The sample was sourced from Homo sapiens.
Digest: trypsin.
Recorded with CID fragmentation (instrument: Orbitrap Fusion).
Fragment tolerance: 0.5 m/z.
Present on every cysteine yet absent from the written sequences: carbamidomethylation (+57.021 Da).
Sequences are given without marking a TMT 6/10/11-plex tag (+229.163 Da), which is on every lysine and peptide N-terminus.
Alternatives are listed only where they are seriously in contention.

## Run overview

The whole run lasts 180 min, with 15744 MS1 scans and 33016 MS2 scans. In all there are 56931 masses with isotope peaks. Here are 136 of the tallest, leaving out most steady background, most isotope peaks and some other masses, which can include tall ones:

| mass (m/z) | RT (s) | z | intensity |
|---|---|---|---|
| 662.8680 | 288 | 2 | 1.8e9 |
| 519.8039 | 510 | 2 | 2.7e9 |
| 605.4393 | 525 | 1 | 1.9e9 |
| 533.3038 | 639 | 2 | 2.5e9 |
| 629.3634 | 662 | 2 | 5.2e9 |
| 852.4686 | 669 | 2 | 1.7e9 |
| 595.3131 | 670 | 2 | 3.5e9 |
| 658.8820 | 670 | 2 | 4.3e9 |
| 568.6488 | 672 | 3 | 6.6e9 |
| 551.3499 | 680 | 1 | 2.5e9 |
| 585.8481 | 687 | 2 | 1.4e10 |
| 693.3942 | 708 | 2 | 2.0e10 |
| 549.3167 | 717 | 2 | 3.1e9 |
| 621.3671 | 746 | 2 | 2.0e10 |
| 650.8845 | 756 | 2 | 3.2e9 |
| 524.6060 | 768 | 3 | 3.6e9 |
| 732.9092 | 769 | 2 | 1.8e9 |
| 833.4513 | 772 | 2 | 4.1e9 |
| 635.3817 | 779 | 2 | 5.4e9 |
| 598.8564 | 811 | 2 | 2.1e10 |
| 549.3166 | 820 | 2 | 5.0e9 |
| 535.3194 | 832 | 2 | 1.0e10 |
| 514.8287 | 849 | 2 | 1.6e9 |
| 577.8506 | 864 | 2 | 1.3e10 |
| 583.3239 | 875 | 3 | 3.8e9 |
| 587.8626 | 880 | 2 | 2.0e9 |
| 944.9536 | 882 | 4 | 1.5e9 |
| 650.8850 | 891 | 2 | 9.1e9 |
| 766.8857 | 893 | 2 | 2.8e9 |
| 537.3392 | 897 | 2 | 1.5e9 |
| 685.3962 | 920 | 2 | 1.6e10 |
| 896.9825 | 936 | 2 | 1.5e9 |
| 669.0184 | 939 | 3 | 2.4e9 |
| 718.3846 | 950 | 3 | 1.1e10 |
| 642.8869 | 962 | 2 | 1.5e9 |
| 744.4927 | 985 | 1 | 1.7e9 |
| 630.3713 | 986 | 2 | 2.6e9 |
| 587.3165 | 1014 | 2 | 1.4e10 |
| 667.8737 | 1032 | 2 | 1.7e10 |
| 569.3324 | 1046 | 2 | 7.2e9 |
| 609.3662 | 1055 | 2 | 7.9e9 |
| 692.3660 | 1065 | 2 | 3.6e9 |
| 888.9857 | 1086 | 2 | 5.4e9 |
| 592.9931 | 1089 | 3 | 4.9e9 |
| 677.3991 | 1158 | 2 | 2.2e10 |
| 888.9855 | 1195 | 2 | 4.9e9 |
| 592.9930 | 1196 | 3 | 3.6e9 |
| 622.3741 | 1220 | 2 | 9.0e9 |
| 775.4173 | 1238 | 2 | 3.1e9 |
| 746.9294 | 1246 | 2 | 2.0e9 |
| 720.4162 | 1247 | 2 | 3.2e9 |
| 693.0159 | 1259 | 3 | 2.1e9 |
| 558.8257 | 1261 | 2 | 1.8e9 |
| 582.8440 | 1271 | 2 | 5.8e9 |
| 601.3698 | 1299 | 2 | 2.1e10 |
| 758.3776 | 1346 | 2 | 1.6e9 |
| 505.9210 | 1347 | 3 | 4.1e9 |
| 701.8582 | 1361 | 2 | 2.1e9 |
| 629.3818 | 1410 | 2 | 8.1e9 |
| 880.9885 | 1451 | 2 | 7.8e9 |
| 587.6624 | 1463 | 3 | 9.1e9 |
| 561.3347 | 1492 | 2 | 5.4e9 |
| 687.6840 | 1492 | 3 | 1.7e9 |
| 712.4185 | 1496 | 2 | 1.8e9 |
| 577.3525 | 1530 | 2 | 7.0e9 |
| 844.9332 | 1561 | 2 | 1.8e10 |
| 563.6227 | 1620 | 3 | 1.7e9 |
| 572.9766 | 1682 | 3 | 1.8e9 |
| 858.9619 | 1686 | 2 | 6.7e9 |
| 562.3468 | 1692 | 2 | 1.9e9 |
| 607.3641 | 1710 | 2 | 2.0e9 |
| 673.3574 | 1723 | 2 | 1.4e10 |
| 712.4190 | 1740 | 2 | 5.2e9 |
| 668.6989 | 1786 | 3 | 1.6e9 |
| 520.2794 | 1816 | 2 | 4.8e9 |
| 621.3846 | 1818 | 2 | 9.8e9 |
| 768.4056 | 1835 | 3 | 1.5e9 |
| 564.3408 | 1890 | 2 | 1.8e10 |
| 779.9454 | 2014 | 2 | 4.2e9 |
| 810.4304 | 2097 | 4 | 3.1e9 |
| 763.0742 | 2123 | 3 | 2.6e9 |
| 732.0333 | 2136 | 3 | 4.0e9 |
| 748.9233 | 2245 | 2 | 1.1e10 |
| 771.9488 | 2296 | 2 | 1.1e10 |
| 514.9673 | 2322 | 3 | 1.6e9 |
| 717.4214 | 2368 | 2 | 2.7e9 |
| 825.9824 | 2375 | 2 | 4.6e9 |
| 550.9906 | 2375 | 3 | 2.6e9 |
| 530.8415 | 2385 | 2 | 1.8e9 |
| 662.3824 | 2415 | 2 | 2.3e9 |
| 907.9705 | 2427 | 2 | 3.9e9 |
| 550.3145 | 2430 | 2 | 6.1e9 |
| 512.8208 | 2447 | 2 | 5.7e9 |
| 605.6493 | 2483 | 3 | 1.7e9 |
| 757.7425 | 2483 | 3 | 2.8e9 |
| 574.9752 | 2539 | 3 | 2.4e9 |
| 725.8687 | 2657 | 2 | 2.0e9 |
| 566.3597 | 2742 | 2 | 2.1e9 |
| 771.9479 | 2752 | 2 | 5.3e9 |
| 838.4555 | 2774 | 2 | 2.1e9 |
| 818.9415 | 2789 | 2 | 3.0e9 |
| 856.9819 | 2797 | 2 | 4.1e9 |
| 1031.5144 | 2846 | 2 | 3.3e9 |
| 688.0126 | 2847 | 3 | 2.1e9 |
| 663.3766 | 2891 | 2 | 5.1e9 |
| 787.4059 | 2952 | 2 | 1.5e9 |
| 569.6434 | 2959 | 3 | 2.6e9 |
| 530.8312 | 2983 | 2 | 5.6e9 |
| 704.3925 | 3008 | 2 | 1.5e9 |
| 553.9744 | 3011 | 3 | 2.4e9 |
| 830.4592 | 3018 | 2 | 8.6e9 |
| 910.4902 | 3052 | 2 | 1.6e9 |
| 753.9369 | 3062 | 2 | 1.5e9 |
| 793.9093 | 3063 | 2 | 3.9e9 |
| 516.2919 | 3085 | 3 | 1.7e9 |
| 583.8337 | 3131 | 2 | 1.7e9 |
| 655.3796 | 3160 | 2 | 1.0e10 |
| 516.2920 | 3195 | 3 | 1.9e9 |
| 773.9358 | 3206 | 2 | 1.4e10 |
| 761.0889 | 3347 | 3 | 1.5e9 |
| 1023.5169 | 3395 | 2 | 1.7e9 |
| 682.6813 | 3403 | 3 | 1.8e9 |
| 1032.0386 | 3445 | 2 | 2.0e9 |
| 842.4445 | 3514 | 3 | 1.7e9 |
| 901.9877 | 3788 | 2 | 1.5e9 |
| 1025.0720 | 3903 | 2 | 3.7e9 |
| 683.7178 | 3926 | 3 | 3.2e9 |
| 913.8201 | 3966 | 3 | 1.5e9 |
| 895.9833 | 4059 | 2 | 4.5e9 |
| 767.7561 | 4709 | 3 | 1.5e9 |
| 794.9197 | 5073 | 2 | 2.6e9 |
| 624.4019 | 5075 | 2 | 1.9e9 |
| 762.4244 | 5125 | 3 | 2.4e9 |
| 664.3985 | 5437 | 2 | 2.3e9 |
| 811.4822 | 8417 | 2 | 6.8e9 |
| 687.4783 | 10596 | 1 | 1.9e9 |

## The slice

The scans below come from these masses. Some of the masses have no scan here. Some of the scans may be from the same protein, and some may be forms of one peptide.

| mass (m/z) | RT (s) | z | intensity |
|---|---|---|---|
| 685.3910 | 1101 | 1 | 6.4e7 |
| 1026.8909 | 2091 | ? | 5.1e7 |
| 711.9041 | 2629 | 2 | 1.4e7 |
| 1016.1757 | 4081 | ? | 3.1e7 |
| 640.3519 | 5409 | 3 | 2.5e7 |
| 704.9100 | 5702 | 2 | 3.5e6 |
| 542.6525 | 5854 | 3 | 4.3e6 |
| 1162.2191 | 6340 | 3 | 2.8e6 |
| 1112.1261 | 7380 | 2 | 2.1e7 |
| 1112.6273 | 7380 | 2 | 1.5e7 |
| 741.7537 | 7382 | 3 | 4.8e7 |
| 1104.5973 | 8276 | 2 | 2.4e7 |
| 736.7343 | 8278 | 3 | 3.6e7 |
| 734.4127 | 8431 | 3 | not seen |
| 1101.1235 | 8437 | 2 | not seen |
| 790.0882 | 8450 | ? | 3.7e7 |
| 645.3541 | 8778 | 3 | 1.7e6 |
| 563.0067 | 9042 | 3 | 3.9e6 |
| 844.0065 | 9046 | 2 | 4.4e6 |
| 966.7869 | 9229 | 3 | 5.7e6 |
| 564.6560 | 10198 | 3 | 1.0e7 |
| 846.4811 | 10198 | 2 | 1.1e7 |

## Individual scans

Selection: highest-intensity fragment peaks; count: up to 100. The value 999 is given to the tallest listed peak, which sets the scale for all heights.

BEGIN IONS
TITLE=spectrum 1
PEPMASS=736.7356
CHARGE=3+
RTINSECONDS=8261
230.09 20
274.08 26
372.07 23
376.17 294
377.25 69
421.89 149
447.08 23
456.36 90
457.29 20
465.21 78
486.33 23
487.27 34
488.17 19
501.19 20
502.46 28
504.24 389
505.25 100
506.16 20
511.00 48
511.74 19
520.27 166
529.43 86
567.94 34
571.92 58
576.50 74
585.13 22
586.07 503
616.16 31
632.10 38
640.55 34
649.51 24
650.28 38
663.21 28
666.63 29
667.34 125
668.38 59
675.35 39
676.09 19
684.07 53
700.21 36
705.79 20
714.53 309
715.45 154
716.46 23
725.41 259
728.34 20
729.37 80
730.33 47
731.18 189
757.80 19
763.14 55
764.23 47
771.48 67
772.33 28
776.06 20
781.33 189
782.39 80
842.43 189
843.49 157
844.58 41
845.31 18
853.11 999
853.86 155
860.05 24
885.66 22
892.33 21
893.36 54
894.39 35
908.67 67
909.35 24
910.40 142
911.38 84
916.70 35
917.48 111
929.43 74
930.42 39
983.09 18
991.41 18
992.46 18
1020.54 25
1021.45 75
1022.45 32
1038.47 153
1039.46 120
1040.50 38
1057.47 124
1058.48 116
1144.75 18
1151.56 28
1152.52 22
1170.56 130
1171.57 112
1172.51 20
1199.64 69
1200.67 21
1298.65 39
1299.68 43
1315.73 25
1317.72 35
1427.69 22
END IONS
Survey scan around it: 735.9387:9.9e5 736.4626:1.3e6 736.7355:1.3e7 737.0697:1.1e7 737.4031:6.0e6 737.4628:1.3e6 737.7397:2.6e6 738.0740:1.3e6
Match: AAEDLLSQIQENYQK (0.99)
From: Laminin subunit alpha-1 (LAMA1, P25391)
Peak annotations:
372.07 → b2
376.17 → y1
377.25 → y1 isotope
421.89 → b6^2+
456.36 → b7-18^2+
465.21 → b7^2+
487.27 → y2-17
501.19 → b3
504.24 → y2
505.25 → y2 isotope
520.27 → b8-18^2+ or y6^2+
529.43 → b8^2+
586.07 → b9^2+
616.16 → b4
667.34 → y3
668.38 → y3 isotope
714.53 → b11^2+
729.37 → b5
730.33 → b5 isotope
771.48 → b12^2+
781.33 → y4
782.39 → y4 isotope
842.43 → b6
853.11 → b13^2+
893.36 → y5-17
894.39 → y5-17 isotope
910.40 → y5
911.38 → y5 isotope
929.43 → b7
930.42 → b7 isotope
1020.54 → y6-18
1021.45 → y6-17
1022.45 → y6-17 isotope
1038.47 → y6
1039.46 → y6 isotope
1057.47 → b8
1151.56 → y7
1170.56 → b9
1171.57 → b9 isotope
1298.65 → b10
1427.69 → b11

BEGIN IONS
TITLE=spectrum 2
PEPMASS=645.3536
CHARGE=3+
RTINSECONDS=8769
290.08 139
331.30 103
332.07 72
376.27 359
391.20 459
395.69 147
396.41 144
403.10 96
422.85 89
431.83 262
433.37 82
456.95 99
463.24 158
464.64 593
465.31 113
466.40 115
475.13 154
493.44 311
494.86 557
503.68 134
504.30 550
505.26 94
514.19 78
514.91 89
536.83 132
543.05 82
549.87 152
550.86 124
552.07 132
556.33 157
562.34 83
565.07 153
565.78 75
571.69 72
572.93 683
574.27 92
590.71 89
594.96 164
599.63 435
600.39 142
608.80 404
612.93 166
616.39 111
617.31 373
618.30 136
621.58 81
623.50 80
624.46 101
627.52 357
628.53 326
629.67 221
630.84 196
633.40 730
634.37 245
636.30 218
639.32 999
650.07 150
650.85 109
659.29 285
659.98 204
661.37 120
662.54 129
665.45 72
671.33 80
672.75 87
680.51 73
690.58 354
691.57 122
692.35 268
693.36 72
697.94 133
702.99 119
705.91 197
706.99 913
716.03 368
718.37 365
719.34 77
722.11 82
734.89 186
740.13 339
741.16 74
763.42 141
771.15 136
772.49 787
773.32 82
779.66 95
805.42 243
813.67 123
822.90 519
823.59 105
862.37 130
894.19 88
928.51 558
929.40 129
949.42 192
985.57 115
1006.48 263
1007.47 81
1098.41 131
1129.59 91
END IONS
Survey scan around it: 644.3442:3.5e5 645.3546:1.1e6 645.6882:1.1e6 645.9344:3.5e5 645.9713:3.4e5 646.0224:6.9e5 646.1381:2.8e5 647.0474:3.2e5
Match: VM(ox)TDLGSGPITLLTDR (0.99)
From: Laminin subunit alpha-1 (LAMA1, P25391)
Peak annotations:
290.08 → y2
391.20 → y3
464.64 → y8^2+
493.44 → y9^2+
494.86 → b8-18^2+
503.68 → b8^2+
504.30 → y4
505.26 → y4 isotope
536.83 → y10^2+
565.78 → y11^2+
608.80 → b10^2+
617.31 → y5
618.30 → y5 isotope
639.32 → precursor-18^3+
659.29 → b11^2+
692.35 → b4
693.36 → b4 isotope
706.99 → b12-18^2+
716.03 → b12^2+
718.37 → y6
719.34 → y6 isotope
772.49 → b13^2+
805.42 → b5
822.90 → b14^2+
862.37 → b6
928.51 → y8
929.40 → y8 isotope
949.42 → b7
985.57 → y9
1006.48 → b8
1007.47 → b8 isotope
1129.59 → y11

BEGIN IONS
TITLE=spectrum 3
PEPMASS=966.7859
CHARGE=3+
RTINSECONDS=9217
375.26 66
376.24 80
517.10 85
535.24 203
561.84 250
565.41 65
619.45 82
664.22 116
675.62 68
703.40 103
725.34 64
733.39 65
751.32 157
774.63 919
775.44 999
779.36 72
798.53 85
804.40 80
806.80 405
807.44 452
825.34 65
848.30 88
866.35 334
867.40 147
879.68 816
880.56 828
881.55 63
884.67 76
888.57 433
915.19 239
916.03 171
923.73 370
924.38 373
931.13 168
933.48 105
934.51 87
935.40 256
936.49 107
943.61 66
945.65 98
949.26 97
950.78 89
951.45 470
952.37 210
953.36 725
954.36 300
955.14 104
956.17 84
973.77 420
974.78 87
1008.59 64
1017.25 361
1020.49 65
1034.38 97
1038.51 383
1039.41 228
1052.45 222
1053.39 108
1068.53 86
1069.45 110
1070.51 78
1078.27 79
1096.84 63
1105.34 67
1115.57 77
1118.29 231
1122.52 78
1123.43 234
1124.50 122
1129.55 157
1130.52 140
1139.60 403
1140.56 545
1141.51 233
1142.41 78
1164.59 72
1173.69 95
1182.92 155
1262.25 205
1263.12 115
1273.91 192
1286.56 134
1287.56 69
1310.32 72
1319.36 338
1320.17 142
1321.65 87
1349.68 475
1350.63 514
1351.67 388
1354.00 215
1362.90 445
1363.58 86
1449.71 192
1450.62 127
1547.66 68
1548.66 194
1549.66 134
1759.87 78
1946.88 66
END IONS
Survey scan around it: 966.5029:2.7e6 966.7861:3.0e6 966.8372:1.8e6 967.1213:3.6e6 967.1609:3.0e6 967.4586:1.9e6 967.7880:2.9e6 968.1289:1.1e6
Match: SLDGTTFSPWQYYAVSDSECLSR (0.99)
From: Laminin subunit alpha-1 (LAMA1, P25391)
Peak annotations:
375.26 → y3
376.24 → y6^2+
517.10 → y4-18 or a3
535.24 → y4
664.22 → y5
703.40 → b5
733.39 → y6-18
751.32 → y6
804.40 → b6
806.80 → b12^2+
848.30 → y7-18
866.35 → y7
867.40 → y7 isotope
879.68 → b13-18^2+
888.57 → b13^2+
915.19 → b14-18^2+
924.38 → b14^2+
931.13 → y15^2+
933.48 → b7-18
935.40 → y8-18
936.49 → y8-18 isotope
951.45 → b7
952.37 → b7 isotope
953.36 → y8
954.36 → y8 isotope
973.77 → b15^2+
1017.25 → b16^2+
1020.49 → b8-18
1034.38 → y9-18
1038.51 → b8
1039.41 → b8 isotope
1052.45 → y9
1053.39 → y9 isotope
1105.34 → y10-18
1118.29 → b18^2+
1123.43 → y10
1124.50 → y10 isotope
1173.69 → b19-18^2+
1182.92 → b19^2+
1286.56 → y11
1287.56 → y11 isotope
1310.32 → b21-18^2+
1319.36 → b21^2+
1321.65 → b10
1362.90 → b22^2+
1449.71 → b11 or y12

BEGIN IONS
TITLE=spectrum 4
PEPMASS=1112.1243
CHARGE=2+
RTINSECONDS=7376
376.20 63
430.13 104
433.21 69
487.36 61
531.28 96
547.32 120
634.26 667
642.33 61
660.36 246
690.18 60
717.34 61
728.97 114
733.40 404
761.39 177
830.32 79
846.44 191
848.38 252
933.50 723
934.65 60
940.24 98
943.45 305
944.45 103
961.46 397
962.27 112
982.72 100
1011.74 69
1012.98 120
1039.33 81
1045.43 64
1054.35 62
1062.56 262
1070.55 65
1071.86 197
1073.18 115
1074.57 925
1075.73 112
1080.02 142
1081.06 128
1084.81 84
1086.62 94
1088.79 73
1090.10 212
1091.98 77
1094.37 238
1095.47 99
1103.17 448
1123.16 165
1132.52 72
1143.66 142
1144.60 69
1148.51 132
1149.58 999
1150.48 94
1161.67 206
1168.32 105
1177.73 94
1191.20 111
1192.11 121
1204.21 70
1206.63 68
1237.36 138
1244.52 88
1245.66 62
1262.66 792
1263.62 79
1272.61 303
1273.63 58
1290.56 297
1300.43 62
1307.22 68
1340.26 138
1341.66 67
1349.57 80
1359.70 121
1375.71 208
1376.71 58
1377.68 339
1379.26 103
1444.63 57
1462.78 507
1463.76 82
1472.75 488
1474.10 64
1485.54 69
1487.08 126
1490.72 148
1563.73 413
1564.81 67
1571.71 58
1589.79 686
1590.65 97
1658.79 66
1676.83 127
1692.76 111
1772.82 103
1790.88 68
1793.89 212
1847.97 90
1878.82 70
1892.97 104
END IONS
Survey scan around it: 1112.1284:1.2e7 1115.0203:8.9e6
Match: TVTETSLLSESLVSNGK (0.99)
From: Laminin subunit alpha-1 (LAMA1, P25391)
Peak annotations:
376.20 → y1
430.13 → b2
433.21 → y2
531.28 → b3
547.32 → y3
634.26 → y4
642.33 → b4-18
660.36 → b4
733.40 → y5
761.39 → b5
830.32 → b6-18
846.44 → y6
848.38 → b6
933.50 → y7
934.65 → y7 isotope
943.45 → b7-18
944.45 → b7-18 isotope
961.46 → b7
962.27 → b7 isotope
1045.43 → y8-17
1062.56 → y8
1074.57 → b8
1075.73 → b8 isotope
1103.17 → precursor-18^2+
1132.52 → y9-17
1143.66 → b9-18
1149.58 → y9
1150.48 → y9 isotope
1161.67 → b9
1262.66 → y10
1263.62 → y10 isotope
1272.61 → b10-18
1290.56 → b10
1359.70 → b11-18
1375.71 → y11
1376.71 → y11 isotope
1377.68 → b11
1444.63 → y12-18
1462.78 → y12
1463.76 → y12 isotope
1472.75 → b12-18
1490.72 → b12
1563.73 → y13
1564.81 → y13 isotope
1571.71 → b13-18
1589.79 → b13
1590.65 → b13 isotope
1658.79 → b14-18
1676.83 → b14
1692.76 → y14
1772.82 → b15-18
1790.88 → b15
1793.89 → y15
1847.97 → b16
1892.97 → y16

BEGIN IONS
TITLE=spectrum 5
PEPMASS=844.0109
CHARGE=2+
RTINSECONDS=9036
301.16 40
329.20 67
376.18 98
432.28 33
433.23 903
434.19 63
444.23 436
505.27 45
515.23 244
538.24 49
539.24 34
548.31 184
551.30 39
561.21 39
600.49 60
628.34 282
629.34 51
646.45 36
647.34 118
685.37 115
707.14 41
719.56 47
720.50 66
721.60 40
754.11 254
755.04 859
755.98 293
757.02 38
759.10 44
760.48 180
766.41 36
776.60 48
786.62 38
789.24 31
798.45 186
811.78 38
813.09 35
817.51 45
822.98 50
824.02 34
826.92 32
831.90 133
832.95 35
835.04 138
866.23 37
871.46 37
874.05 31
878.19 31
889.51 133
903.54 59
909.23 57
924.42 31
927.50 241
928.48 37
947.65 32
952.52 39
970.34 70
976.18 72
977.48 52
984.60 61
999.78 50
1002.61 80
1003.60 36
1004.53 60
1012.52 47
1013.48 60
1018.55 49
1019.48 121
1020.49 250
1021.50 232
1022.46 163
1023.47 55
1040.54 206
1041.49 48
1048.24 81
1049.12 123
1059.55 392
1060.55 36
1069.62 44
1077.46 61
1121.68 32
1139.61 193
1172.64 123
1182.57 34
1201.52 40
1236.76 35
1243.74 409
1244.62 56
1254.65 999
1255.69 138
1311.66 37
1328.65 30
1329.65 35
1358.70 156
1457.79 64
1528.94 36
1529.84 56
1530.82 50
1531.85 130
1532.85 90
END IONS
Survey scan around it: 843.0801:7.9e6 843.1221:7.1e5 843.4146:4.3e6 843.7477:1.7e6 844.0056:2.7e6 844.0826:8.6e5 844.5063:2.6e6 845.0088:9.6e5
Match: VDAIGLELVDGK (0.90)
From: Laminin subunit alpha-1 (LAMA1, P25391)
Peak annotations:
301.16 → a1
329.20 → b1
376.18 → y1
433.23 → y2
434.19 → y2 isotope
444.23 → b2
515.23 → b3
548.31 → y3
628.34 → b4
647.34 → y4
685.37 → b5
760.48 → y5
798.45 → b6
835.04 → precursor-18^2+
871.46 → y6-18
889.51 → y6
927.50 → b7
928.48 → b7 isotope
984.60 → y7-18
1002.61 → y7
1003.60 → y7 isotope
1040.54 → b8
1059.55 → y8
1060.55 → y8 isotope
1121.68 → b9-18
1139.61 → b9
1172.64 → y9
1236.76 → b10-18
1243.74 → y10
1244.62 → y10 isotope
1254.65 → b10
1255.69 → b10 isotope
1311.66 → b11
1358.70 → y11

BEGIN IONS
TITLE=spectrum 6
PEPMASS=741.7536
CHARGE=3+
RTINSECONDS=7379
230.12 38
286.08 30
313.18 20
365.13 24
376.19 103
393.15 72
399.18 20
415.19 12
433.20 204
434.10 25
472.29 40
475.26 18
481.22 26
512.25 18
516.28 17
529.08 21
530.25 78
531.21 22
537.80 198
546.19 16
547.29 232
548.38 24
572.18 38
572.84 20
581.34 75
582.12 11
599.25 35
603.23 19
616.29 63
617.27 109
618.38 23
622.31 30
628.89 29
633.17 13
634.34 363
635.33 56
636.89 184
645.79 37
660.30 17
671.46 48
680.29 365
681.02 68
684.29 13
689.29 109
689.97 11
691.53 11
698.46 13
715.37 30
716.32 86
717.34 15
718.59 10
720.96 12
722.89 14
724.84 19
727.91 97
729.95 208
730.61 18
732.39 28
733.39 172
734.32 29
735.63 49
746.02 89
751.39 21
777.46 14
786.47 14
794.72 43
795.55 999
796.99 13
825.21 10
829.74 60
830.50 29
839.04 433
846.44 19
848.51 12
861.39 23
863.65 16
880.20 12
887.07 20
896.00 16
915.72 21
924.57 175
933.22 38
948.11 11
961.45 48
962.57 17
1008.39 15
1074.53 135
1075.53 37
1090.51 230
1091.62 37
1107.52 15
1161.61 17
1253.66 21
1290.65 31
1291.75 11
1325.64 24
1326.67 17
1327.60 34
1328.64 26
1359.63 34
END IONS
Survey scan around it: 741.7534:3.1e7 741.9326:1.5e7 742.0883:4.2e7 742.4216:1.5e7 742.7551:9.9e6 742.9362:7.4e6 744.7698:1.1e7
Same neutral mass as scan 4, in a different charge state and at about the same time. Recurring here: that scan's b8, b9, b10, y1, y2, y3, y4 and y5.
Match: TVTETSLLSESLVSNGK (0.99)
From: Laminin subunit alpha-1 (LAMA1, P25391)
Peak annotations:
376.19 → y1
433.20 → y2
434.10 → y2 isotope
530.25 → y3-17
537.80 → b8^2+
547.29 → y3
548.38 → y3 isotope
581.34 → b9^2+
616.29 → y4-18
617.27 → y4-17
618.38 → y4-17 isotope
634.34 → y4
635.33 → y4 isotope
636.89 → b10-18^2+
645.79 → b10^2+
680.29 → b11-18^2+
689.29 → b11^2+
715.37 → y5-18
716.32 → y5-17
717.34 → y5-17 isotope
733.39 → y5
734.32 → y5 isotope
746.02 → b12^2+
795.55 → b13^2+
839.04 → b14^2+
924.57 → b16^2+
961.45 → b7
962.57 → b7 isotope
1074.53 → b8
1075.53 → b8 isotope
1161.61 → b9
1290.65 → b10
1291.75 → b10 isotope
1359.63 → b11-18

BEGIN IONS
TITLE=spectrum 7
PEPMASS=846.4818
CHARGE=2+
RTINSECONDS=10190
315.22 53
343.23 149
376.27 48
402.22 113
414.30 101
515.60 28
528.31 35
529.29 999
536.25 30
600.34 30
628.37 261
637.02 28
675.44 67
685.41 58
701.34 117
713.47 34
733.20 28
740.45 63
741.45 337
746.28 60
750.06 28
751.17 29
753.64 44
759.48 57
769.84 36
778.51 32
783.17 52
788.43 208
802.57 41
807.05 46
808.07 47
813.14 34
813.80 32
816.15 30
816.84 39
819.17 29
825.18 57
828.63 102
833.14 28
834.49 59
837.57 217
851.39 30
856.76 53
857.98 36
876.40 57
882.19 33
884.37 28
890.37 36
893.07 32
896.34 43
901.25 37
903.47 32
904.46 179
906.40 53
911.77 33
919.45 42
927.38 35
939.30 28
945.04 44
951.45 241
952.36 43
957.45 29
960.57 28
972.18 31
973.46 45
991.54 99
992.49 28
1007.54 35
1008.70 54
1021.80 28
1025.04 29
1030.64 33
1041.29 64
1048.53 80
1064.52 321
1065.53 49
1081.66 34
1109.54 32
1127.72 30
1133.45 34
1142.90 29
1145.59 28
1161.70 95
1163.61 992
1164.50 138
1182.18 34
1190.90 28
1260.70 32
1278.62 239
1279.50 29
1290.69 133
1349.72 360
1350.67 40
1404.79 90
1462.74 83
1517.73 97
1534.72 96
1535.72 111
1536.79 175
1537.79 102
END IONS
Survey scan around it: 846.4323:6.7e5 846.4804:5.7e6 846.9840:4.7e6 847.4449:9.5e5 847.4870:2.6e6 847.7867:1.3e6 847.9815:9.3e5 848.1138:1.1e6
Match: LADVLYSGLENIR (0.99)
From: Laminin subunit alpha-1 (LAMA1, P25391)
Peak annotations:
315.22 → a1
343.23 → b1
402.22 → y3
414.30 → b2
529.29 → b3
600.34 → a4
628.37 → b4
701.34 → y6
713.47 → a5
741.45 → b5
788.43 → y7
837.57 → precursor-18^2+
904.46 → b6
951.45 → y8
952.36 → y8 isotope
973.46 → b7-18
991.54 → b7
992.49 → b7 isotope
1030.64 → b8-18
1048.53 → b8
1064.52 → y9
1065.53 → y9 isotope
1145.59 → y10-18
1161.70 → b9
1163.61 → y10
1164.50 → y10 isotope
1260.70 → y11-18
1278.62 → y11
1279.50 → y11 isotope
1290.69 → b10
1349.72 → y12
1350.67 → y12 isotope
1404.79 → b11
1517.73 → b12

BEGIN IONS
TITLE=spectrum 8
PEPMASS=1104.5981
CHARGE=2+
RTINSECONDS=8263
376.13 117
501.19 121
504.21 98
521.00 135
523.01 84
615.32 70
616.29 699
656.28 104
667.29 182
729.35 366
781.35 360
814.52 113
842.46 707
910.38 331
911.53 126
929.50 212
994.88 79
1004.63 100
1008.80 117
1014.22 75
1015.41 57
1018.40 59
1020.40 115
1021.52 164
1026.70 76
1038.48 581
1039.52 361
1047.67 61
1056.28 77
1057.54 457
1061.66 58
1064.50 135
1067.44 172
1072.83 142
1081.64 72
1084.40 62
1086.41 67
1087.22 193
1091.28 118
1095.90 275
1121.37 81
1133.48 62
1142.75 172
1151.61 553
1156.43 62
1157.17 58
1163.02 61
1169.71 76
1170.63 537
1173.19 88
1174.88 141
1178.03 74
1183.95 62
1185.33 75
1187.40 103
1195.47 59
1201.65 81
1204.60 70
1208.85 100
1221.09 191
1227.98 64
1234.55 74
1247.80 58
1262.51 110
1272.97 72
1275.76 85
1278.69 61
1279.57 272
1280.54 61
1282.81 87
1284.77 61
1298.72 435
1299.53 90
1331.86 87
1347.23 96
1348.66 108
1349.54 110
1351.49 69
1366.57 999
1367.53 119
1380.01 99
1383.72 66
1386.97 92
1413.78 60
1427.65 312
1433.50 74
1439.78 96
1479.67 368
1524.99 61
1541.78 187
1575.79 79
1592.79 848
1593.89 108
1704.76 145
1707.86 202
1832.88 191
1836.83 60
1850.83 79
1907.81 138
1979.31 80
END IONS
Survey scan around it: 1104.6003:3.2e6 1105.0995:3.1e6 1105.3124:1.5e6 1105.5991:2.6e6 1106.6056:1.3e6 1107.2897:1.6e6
The same neutral mass as scan 1, at another charge and at about the same time. Shared peaks include scan 1's b11, y1, y2, y3, y4, y5, y6 and y7.
Match: AAEDLLSQIQENYQK (0.99)
From: Laminin subunit alpha-1 (LAMA1, P25391)
Peak annotations:
376.13 → y1
501.19 → b3
504.21 → y2
616.29 → b4
667.29 → y3
729.35 → b5
781.35 → y4
814.52 → a6
842.46 → b6
910.38 → y5
911.53 → y5 isotope
929.50 → b7
1020.40 → y6-18
1021.52 → y6-17
1038.48 → y6
1039.52 → y6 isotope
1057.54 → b8
1133.48 → y7-18
1151.61 → y7
1170.63 → b9
1279.57 → y8
1280.54 → y8 isotope
1298.72 → b10
1299.53 → b10 isotope
1348.66 → y9-18
1366.57 → y9
1367.53 → y9 isotope
1427.65 → b11
1479.67 → y10
1541.78 → b12
1575.79 → y11-17
1592.79 → y11
1593.89 → y11 isotope
1704.76 → b13
1707.86 → y12
1832.88 → b14
1836.83 → y13
1907.81 → y14

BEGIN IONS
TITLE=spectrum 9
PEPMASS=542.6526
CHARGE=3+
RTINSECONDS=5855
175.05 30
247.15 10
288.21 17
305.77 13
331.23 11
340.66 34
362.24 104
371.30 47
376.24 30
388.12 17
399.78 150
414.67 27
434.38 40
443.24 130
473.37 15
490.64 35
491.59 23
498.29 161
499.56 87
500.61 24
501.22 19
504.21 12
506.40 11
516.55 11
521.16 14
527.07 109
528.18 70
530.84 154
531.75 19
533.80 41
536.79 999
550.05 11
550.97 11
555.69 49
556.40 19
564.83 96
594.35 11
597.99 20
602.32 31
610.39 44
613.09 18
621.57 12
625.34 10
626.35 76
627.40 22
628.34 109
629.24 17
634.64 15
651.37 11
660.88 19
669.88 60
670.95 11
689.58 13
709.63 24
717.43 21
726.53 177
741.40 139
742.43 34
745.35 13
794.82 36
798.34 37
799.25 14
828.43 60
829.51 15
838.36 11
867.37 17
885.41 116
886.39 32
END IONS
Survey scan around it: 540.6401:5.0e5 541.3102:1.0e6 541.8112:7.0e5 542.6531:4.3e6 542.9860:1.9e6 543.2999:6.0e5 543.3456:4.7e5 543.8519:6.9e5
Match: TPVTLGSDQPLLR (0.99)
From: Laminin subunit alpha-1 (LAMA1, P25391)
Peak annotations:
175.05 → y1
399.78 → b6^2+
414.67 → y7^2+
443.24 → y8^2+ or b7^2+
498.29 → y4
499.56 → y9^2+
536.79 → precursor-18^3+
564.83 → b9^2+
610.39 → b4-18
626.35 → y5
627.40 → y5 isotope
628.34 → b4
629.24 → b4 isotope
669.88 → b11^2+
717.43 → b12-18^2+
726.53 → b12^2+
741.40 → y6 or b5
798.34 → b6
799.25 → b6 isotope
828.43 → y7
829.51 → y7 isotope
885.41 → y8 or b7

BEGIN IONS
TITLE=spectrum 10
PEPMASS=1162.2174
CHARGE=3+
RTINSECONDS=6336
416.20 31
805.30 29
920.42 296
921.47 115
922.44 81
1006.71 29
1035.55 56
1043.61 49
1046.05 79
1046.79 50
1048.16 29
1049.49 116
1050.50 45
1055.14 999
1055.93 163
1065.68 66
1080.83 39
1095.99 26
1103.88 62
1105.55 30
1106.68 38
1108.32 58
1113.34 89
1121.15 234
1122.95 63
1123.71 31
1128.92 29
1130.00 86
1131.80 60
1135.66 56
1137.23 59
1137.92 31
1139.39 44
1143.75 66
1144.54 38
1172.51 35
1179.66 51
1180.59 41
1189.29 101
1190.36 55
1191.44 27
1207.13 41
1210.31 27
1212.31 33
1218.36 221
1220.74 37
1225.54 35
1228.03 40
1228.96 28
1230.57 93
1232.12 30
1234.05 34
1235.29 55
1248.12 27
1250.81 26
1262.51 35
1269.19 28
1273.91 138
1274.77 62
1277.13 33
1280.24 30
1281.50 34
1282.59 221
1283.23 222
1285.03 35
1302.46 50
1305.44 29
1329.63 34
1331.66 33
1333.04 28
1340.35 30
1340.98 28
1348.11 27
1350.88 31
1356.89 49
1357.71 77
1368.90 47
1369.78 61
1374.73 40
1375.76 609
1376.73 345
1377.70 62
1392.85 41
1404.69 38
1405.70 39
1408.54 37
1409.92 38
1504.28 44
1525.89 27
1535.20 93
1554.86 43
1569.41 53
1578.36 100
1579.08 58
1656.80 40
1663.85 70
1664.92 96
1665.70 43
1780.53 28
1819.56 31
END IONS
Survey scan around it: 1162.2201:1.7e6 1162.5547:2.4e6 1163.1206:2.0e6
Match: VSPYEDEPCRPCNCDPVGSLSSVCIK picked at isotope +1 (0.75) or VSPYEDEPCRPCN(deam)CDPVGSLSSVCIK (0.10)
From: Laminin subunit alpha-1 (LAMA1, P25391)
Peak annotations for the leading candidate:
416.20 → b2
805.30 → b5
920.42 → b6
921.47 → b6 isotope
1035.55 → y7
1049.49 → b7
1050.50 → b7 isotope
1055.14 → b15^2+
1179.66 → y9
1180.59 → y9 isotope
1218.36 → y19^2+
1273.91 → y20-18^2+ or y20-17^2+
1281.50 → b20^2+
1282.59 → y20^2+
1357.71 → y11-18
1375.76 → y11
1376.73 → y11 isotope
1404.69 → y22^2+
1554.86 → b25^2+
1578.36 → y25^2+

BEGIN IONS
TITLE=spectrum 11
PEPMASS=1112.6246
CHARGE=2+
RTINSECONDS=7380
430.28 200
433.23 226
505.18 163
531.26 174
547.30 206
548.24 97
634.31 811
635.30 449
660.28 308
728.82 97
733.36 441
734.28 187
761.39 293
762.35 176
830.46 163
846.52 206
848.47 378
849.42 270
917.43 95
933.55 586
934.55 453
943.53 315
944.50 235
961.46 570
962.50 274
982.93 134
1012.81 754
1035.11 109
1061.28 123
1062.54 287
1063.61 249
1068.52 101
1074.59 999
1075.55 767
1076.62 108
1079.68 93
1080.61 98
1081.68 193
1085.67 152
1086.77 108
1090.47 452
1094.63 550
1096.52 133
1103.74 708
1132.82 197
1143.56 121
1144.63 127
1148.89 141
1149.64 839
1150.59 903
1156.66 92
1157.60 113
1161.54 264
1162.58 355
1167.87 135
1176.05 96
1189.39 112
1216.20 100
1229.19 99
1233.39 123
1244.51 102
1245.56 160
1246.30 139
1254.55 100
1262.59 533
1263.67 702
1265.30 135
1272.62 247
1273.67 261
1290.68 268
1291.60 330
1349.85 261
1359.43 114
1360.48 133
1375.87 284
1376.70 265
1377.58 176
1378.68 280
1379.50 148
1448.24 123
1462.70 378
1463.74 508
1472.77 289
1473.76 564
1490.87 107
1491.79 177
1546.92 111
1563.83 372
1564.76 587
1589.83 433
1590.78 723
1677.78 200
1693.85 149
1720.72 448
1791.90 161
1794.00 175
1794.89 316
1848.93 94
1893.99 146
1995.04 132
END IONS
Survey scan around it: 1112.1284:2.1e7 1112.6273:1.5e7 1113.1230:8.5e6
Match: TVTETSLLSESLVSN(deam)GK (0.45) or something else (0.55)
From: Laminin subunit alpha-1 (LAMA1, P25391), if the peptide is right
Peak annotations:
430.28 → b2
433.23 → y2
531.26 → b3
548.24 → y3
660.28 → b4
733.36 → a5
761.39 → b5
762.35 → b5 isotope
830.46 → y6-17 or b6-18
848.47 → b6
917.43 → y7-17
933.55 → a7
943.53 → b7-18
944.50 → b7-18 isotope
961.46 → b7
962.50 → b7 isotope
1074.59 → b8
1075.55 → b8 isotope
1103.74 → precursor-18^2+
1143.56 → b9-18
1150.59 → y9
1161.54 → b9
1263.67 → y10
1272.62 → b10-18
1290.68 → b10
1376.70 → y11
1377.58 → y11 isotope
1463.74 → y12
1472.77 → b12-18
1490.87 → b12
1564.76 → y13
1589.83 → b13
1693.85 → y14
1791.90 → b15
1794.89 → y15
1848.93 → b16
1893.99 → y16

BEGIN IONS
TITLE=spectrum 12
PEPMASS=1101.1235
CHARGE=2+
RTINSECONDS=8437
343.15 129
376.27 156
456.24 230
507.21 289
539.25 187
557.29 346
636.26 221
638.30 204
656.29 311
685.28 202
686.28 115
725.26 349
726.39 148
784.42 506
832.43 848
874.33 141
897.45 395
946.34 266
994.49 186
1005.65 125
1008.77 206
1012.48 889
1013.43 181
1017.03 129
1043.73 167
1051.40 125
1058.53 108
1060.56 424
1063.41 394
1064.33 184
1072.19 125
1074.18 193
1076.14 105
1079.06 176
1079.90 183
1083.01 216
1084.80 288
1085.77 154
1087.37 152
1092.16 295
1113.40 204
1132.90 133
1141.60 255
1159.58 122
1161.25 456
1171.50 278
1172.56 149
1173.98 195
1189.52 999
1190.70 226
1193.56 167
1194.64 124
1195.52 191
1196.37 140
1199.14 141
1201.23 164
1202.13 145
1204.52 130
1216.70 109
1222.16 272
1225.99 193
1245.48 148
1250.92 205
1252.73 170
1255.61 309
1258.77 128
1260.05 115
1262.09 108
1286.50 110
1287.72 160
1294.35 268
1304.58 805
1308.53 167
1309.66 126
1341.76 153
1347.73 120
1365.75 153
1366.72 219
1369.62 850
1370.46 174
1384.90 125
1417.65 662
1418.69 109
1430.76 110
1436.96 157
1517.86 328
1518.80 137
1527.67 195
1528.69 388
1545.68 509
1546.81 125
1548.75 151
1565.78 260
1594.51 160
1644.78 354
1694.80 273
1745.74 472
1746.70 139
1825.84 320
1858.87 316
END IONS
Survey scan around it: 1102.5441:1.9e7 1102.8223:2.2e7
Match: IITVQLDENNPVEMK (0.90)
From: Laminin subunit alpha-1 (LAMA1, P25391)
Peak annotations:
343.15 → b1
376.27 → y1
456.24 → b2
507.21 → y2
539.25 → b3-18
557.29 → b3
636.26 → y3
638.30 → b4-18
656.29 → b4
784.42 → b5
832.43 → y5
897.45 → b6
946.34 → y6
994.49 → b7-18
1012.48 → b7
1013.43 → b7 isotope
1060.56 → y7
1092.16 → precursor-18^2+
1141.60 → b8
1171.50 → y8-18
1172.56 → y8-18 isotope
1189.52 → y8
1190.70 → y8 isotope
1255.61 → b9
1286.50 → y9-18
1304.58 → y9
1369.62 → b10
1370.46 → b10 isotope
1417.65 → y10
1418.69 → y10 isotope
1527.67 → y11-18
1528.69 → y11-17
1545.68 → y11
1546.81 → y11 isotope
1548.75 → b12-17
1565.78 → b12
1644.78 → y12
1694.80 → b13
1745.74 → y13
1746.70 → y13 isotope
1825.84 → b14
1858.87 → y14

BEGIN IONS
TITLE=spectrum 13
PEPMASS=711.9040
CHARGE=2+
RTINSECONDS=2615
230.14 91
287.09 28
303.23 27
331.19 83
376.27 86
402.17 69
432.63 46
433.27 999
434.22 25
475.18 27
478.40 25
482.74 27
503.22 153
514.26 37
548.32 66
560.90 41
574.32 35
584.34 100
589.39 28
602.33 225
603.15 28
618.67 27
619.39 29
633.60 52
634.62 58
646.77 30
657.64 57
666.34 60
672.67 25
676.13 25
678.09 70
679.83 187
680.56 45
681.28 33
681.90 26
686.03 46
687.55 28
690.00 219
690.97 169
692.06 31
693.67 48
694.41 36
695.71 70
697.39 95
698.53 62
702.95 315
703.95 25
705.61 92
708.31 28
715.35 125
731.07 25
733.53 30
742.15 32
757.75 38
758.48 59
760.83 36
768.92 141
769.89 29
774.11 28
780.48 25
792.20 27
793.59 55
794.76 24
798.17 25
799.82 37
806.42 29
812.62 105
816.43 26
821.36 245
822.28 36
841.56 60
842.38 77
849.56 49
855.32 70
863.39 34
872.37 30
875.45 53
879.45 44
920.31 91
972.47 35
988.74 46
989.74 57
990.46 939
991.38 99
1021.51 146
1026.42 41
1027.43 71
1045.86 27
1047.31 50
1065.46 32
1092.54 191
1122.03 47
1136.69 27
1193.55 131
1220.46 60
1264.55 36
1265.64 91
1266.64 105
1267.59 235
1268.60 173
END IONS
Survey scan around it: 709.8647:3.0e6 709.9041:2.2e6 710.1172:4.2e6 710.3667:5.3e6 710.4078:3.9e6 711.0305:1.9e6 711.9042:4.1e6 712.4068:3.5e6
Match: TATVLCDGK (0.99)
From: Laminin subunit alpha-1 (LAMA1, P25391)
Peak annotations:
303.23 → a1
331.19 → b1
376.27 → y1
402.17 → b2
433.27 → y2
434.22 → y2 isotope
475.18 → a3
503.22 → b3
548.32 → y3
574.32 → a4
584.34 → b4-18
602.33 → b4
603.15 → b4 isotope
697.39 → b5-18
702.95 → precursor-18^2+
708.31 → y4
715.35 → b5
821.36 → y5
822.28 → y5 isotope
875.45 → b6
972.47 → b7-18
990.46 → b7
991.38 → b7 isotope
1021.51 → y7
1092.54 → y8

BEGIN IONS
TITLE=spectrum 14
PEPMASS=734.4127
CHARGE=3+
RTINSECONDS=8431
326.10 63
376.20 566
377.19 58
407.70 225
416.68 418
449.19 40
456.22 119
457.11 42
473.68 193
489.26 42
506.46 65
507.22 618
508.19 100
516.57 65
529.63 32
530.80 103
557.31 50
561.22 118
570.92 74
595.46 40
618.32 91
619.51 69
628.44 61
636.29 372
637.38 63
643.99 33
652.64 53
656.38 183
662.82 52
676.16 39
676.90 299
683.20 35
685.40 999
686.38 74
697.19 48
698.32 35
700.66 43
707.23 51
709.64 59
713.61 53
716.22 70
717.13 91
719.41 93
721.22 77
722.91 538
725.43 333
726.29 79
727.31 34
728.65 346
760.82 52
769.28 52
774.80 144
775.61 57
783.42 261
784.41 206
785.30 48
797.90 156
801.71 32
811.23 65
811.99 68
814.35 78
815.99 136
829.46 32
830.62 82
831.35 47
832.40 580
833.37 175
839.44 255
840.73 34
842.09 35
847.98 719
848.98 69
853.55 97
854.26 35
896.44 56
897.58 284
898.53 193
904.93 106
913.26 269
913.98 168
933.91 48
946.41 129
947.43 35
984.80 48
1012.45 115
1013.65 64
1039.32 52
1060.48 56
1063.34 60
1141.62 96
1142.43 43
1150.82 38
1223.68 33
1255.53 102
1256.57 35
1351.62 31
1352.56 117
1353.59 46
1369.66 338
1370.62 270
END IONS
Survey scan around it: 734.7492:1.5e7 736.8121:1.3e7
Same neutral mass as scan 12, in a different charge state and at about the same time. Shared peaks include that scan's b9, b10, y1, y2, y3, y5, y6 and y7.
Match: IITVQLDENNPVEMK (0.99)
From: Laminin subunit alpha-1 (LAMA1, P25391)
Peak annotations:
376.20 → y1
377.19 → y1 isotope
416.68 → y5^2+
456.22 → b2
457.11 → b2 isotope
473.68 → y6^2+
489.26 → y2-18
507.22 → y2
508.19 → y2 isotope
530.80 → y7^2+
557.31 → b3
618.32 → y3-18
636.29 → y3
637.38 → y3 isotope
656.38 → b4
685.40 → b10^2+
728.65 → precursor-18^3+
783.42 → b12^2+
832.40 → y5
833.37 → y5 isotope
847.98 → b13^2+
897.58 → b6
898.53 → b6 isotope
913.26 → b14^2+
946.41 → y6
947.43 → y6 isotope
1012.45 → b7
1060.48 → y7
1141.62 → b8
1142.43 → b8 isotope
1255.53 → b9
1256.57 → b9 isotope
1369.66 → b10
1370.62 → b10 isotope

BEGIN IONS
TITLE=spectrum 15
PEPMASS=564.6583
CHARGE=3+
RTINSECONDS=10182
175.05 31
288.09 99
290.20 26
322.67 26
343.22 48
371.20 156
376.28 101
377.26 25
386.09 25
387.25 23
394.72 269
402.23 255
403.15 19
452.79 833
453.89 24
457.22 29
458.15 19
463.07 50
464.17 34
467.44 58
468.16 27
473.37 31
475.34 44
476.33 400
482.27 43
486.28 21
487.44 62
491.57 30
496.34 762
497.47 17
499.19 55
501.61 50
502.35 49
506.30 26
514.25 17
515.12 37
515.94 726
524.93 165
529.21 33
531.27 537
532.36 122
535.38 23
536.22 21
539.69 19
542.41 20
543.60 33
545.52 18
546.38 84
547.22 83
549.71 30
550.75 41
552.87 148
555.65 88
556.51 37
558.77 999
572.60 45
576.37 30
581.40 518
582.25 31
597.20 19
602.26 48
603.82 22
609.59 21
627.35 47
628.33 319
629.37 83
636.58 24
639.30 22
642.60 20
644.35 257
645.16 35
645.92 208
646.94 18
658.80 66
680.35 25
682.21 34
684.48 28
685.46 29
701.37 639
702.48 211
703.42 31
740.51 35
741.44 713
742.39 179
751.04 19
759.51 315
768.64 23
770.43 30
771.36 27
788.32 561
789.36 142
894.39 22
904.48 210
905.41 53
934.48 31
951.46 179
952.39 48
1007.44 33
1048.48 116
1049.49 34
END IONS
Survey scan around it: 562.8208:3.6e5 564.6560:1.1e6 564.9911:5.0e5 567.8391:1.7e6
Same neutral mass as scan 7, in a different charge state and at about the same time. The peaks in common include that scan's b4, b5, b6, b8, y3, y6, y7 and y8.
Match: LADVLYSGLENIR (0.99)
From: Laminin subunit alpha-1 (LAMA1, P25391)
Peak annotations:
175.05 → y1
288.09 → y2
343.22 → b1
371.20 → b5^2+
394.72 → y7^2+
402.23 → y3
403.15 → y3 isotope
452.79 → b6^2+
476.33 → y8^2+
496.34 → b7^2+
515.94 → b8-18^2+
524.93 → b8^2+
529.21 → b3
531.27 → y4
532.36 → y4 isotope
558.77 → precursor-18^3+
581.40 → b9^2+
627.35 → y5-17
628.33 → b4
629.37 → b4 isotope
644.35 → y5
645.16 → y5 isotope
645.92 → b10^2+
701.37 → y6
702.48 → y6 isotope
741.44 → b5
742.39 → b5 isotope
759.51 → b12^2+
788.32 → y7
789.36 → y7 isotope
904.48 → b6
905.41 → b6 isotope
951.46 → y8
952.39 → y8 isotope
1048.48 → b8
1049.49 → b8 isotope

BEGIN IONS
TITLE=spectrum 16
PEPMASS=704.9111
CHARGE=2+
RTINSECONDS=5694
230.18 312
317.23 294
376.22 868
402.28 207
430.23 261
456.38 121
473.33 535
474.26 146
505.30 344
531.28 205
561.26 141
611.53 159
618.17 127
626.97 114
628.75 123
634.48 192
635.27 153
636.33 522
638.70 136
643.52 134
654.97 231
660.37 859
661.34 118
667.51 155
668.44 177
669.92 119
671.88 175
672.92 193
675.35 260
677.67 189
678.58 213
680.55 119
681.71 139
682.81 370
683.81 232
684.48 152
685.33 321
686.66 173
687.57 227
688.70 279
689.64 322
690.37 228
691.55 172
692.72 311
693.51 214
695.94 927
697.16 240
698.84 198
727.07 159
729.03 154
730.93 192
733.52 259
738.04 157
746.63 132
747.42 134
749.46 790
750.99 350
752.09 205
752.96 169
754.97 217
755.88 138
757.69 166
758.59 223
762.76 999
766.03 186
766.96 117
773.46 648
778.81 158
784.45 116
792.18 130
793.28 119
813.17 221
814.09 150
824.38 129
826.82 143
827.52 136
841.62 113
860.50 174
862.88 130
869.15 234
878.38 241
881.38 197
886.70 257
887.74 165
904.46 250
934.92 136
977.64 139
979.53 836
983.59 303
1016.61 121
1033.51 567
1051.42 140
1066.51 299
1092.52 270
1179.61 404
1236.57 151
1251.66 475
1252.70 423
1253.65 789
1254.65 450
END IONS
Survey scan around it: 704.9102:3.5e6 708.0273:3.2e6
Match: SITEIMEK (0.99)
From: Laminin subunit alpha-1 (LAMA1, P25391)
Peak annotations:
317.23 → b1
376.22 → y1
402.28 → a2
430.23 → b2
505.30 → y2
531.28 → b3
636.33 → y3
660.37 → b4
661.34 → b4 isotope
695.94 → precursor-18^2+
749.46 → y4
773.46 → b5
860.50 → y5-18
878.38 → y5
904.46 → b6
979.53 → y6
1033.51 → b7
1092.52 → y7

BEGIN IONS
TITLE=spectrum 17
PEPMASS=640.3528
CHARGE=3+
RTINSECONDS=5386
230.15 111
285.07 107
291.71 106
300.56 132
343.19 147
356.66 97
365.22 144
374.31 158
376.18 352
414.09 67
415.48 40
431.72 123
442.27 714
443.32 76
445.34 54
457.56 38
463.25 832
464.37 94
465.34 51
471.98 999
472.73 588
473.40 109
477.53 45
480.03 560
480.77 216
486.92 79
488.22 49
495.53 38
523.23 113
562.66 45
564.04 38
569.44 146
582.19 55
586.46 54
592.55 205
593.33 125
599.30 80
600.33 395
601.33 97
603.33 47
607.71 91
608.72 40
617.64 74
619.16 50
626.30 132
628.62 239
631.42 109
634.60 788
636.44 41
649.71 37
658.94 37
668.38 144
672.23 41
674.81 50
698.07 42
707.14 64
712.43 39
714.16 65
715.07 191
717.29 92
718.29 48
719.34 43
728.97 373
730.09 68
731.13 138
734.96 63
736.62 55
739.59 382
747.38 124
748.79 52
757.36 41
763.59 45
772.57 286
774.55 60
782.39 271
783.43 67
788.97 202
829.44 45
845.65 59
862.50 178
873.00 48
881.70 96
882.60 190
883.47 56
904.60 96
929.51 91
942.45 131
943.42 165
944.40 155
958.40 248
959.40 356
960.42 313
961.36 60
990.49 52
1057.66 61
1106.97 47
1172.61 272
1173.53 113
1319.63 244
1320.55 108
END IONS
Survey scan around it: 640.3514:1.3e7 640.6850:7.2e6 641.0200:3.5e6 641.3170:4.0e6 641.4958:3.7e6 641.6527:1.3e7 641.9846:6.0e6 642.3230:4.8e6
Match: LVPENFQDFHSK (0.99)
From: Laminin subunit alpha-1 (LAMA1, P25391)
Peak annotations:
343.19 → b1
376.18 → y1
431.72 → y5^2+
442.27 → b2
443.32 → b2 isotope
445.34 → y2-18
463.25 → y2
464.37 → y2 isotope
569.44 → y7^2+
600.33 → y3
601.33 → y3 isotope
626.30 → y8^2+
634.60 → precursor-18^3+
668.38 → b4
728.97 → b10^2+
739.59 → y10^2+
747.38 → y4
772.57 → b11^2+
782.39 → b5
783.43 → b5 isotope
788.97 → y11^2+
862.50 → y5
929.51 → b6
990.49 → y6
1057.66 → b7
1172.61 → b8
1173.53 → b8 isotope
1319.63 → b9
1320.55 → b9 isotope

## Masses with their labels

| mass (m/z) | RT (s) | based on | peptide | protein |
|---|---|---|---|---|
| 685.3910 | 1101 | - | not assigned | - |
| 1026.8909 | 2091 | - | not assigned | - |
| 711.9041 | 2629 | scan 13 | TATVLCDGK | LAMA1 |
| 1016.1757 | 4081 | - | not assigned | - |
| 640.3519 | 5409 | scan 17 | LVPENFQDFHSK | LAMA1 |
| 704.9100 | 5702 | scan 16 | SITEIMEK | LAMA1 |
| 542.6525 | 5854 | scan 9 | TPVTLGSDQPLLR | LAMA1 |
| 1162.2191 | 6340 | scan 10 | VSPYEDEPCRPCNCDPVGSLSSVCIK picked at isotope +1 (modification uncertain) | LAMA1 |
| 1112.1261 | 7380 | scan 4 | TVTETSLLSESLVSNGK | LAMA1 |
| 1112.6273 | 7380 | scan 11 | TVTETSLLSESLVSN(deam)GK (only a guess) | LAMA1, if the peptide is right |
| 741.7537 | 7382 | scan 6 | TVTETSLLSESLVSNGK | LAMA1 |
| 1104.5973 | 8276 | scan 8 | AAEDLLSQIQENYQK | LAMA1 |
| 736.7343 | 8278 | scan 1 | AAEDLLSQIQENYQK | LAMA1 |
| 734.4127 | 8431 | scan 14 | IITVQLDENNPVEMK | LAMA1 |
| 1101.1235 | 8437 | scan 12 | IITVQLDENNPVEMK | LAMA1 |
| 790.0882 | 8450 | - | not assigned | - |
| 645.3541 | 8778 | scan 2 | VM(ox)TDLGSGPITLLTDR | LAMA1 |
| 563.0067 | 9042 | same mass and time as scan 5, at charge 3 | VDAIGLELVDGK | LAMA1 |
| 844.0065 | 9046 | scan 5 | VDAIGLELVDGK | LAMA1 |
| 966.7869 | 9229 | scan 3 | SLDGTTFSPWQYYAVSDSECLSR | LAMA1 |
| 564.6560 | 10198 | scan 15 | LADVLYSGLENIR | LAMA1 |
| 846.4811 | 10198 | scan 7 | LADVLYSGLENIR | LAMA1 |

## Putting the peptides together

- Scans 1, 2, 3, 4, 5, 6, 7, 8, 9, 10, 12, 13, 14, 15, 16 and 17: 12 peptides of Laminin subunit alpha-1 (LAMA1, P25391). These scans cover residues 140-162, 386-411, 640-651, 1168-1180, 1667-1674, 1724-1738, 1881-1893, 1926-1942, 2365-2380, 2594-2608, 2937-2948 and 2968-2976 of its 3075 residues. Scan 11 may belong here too.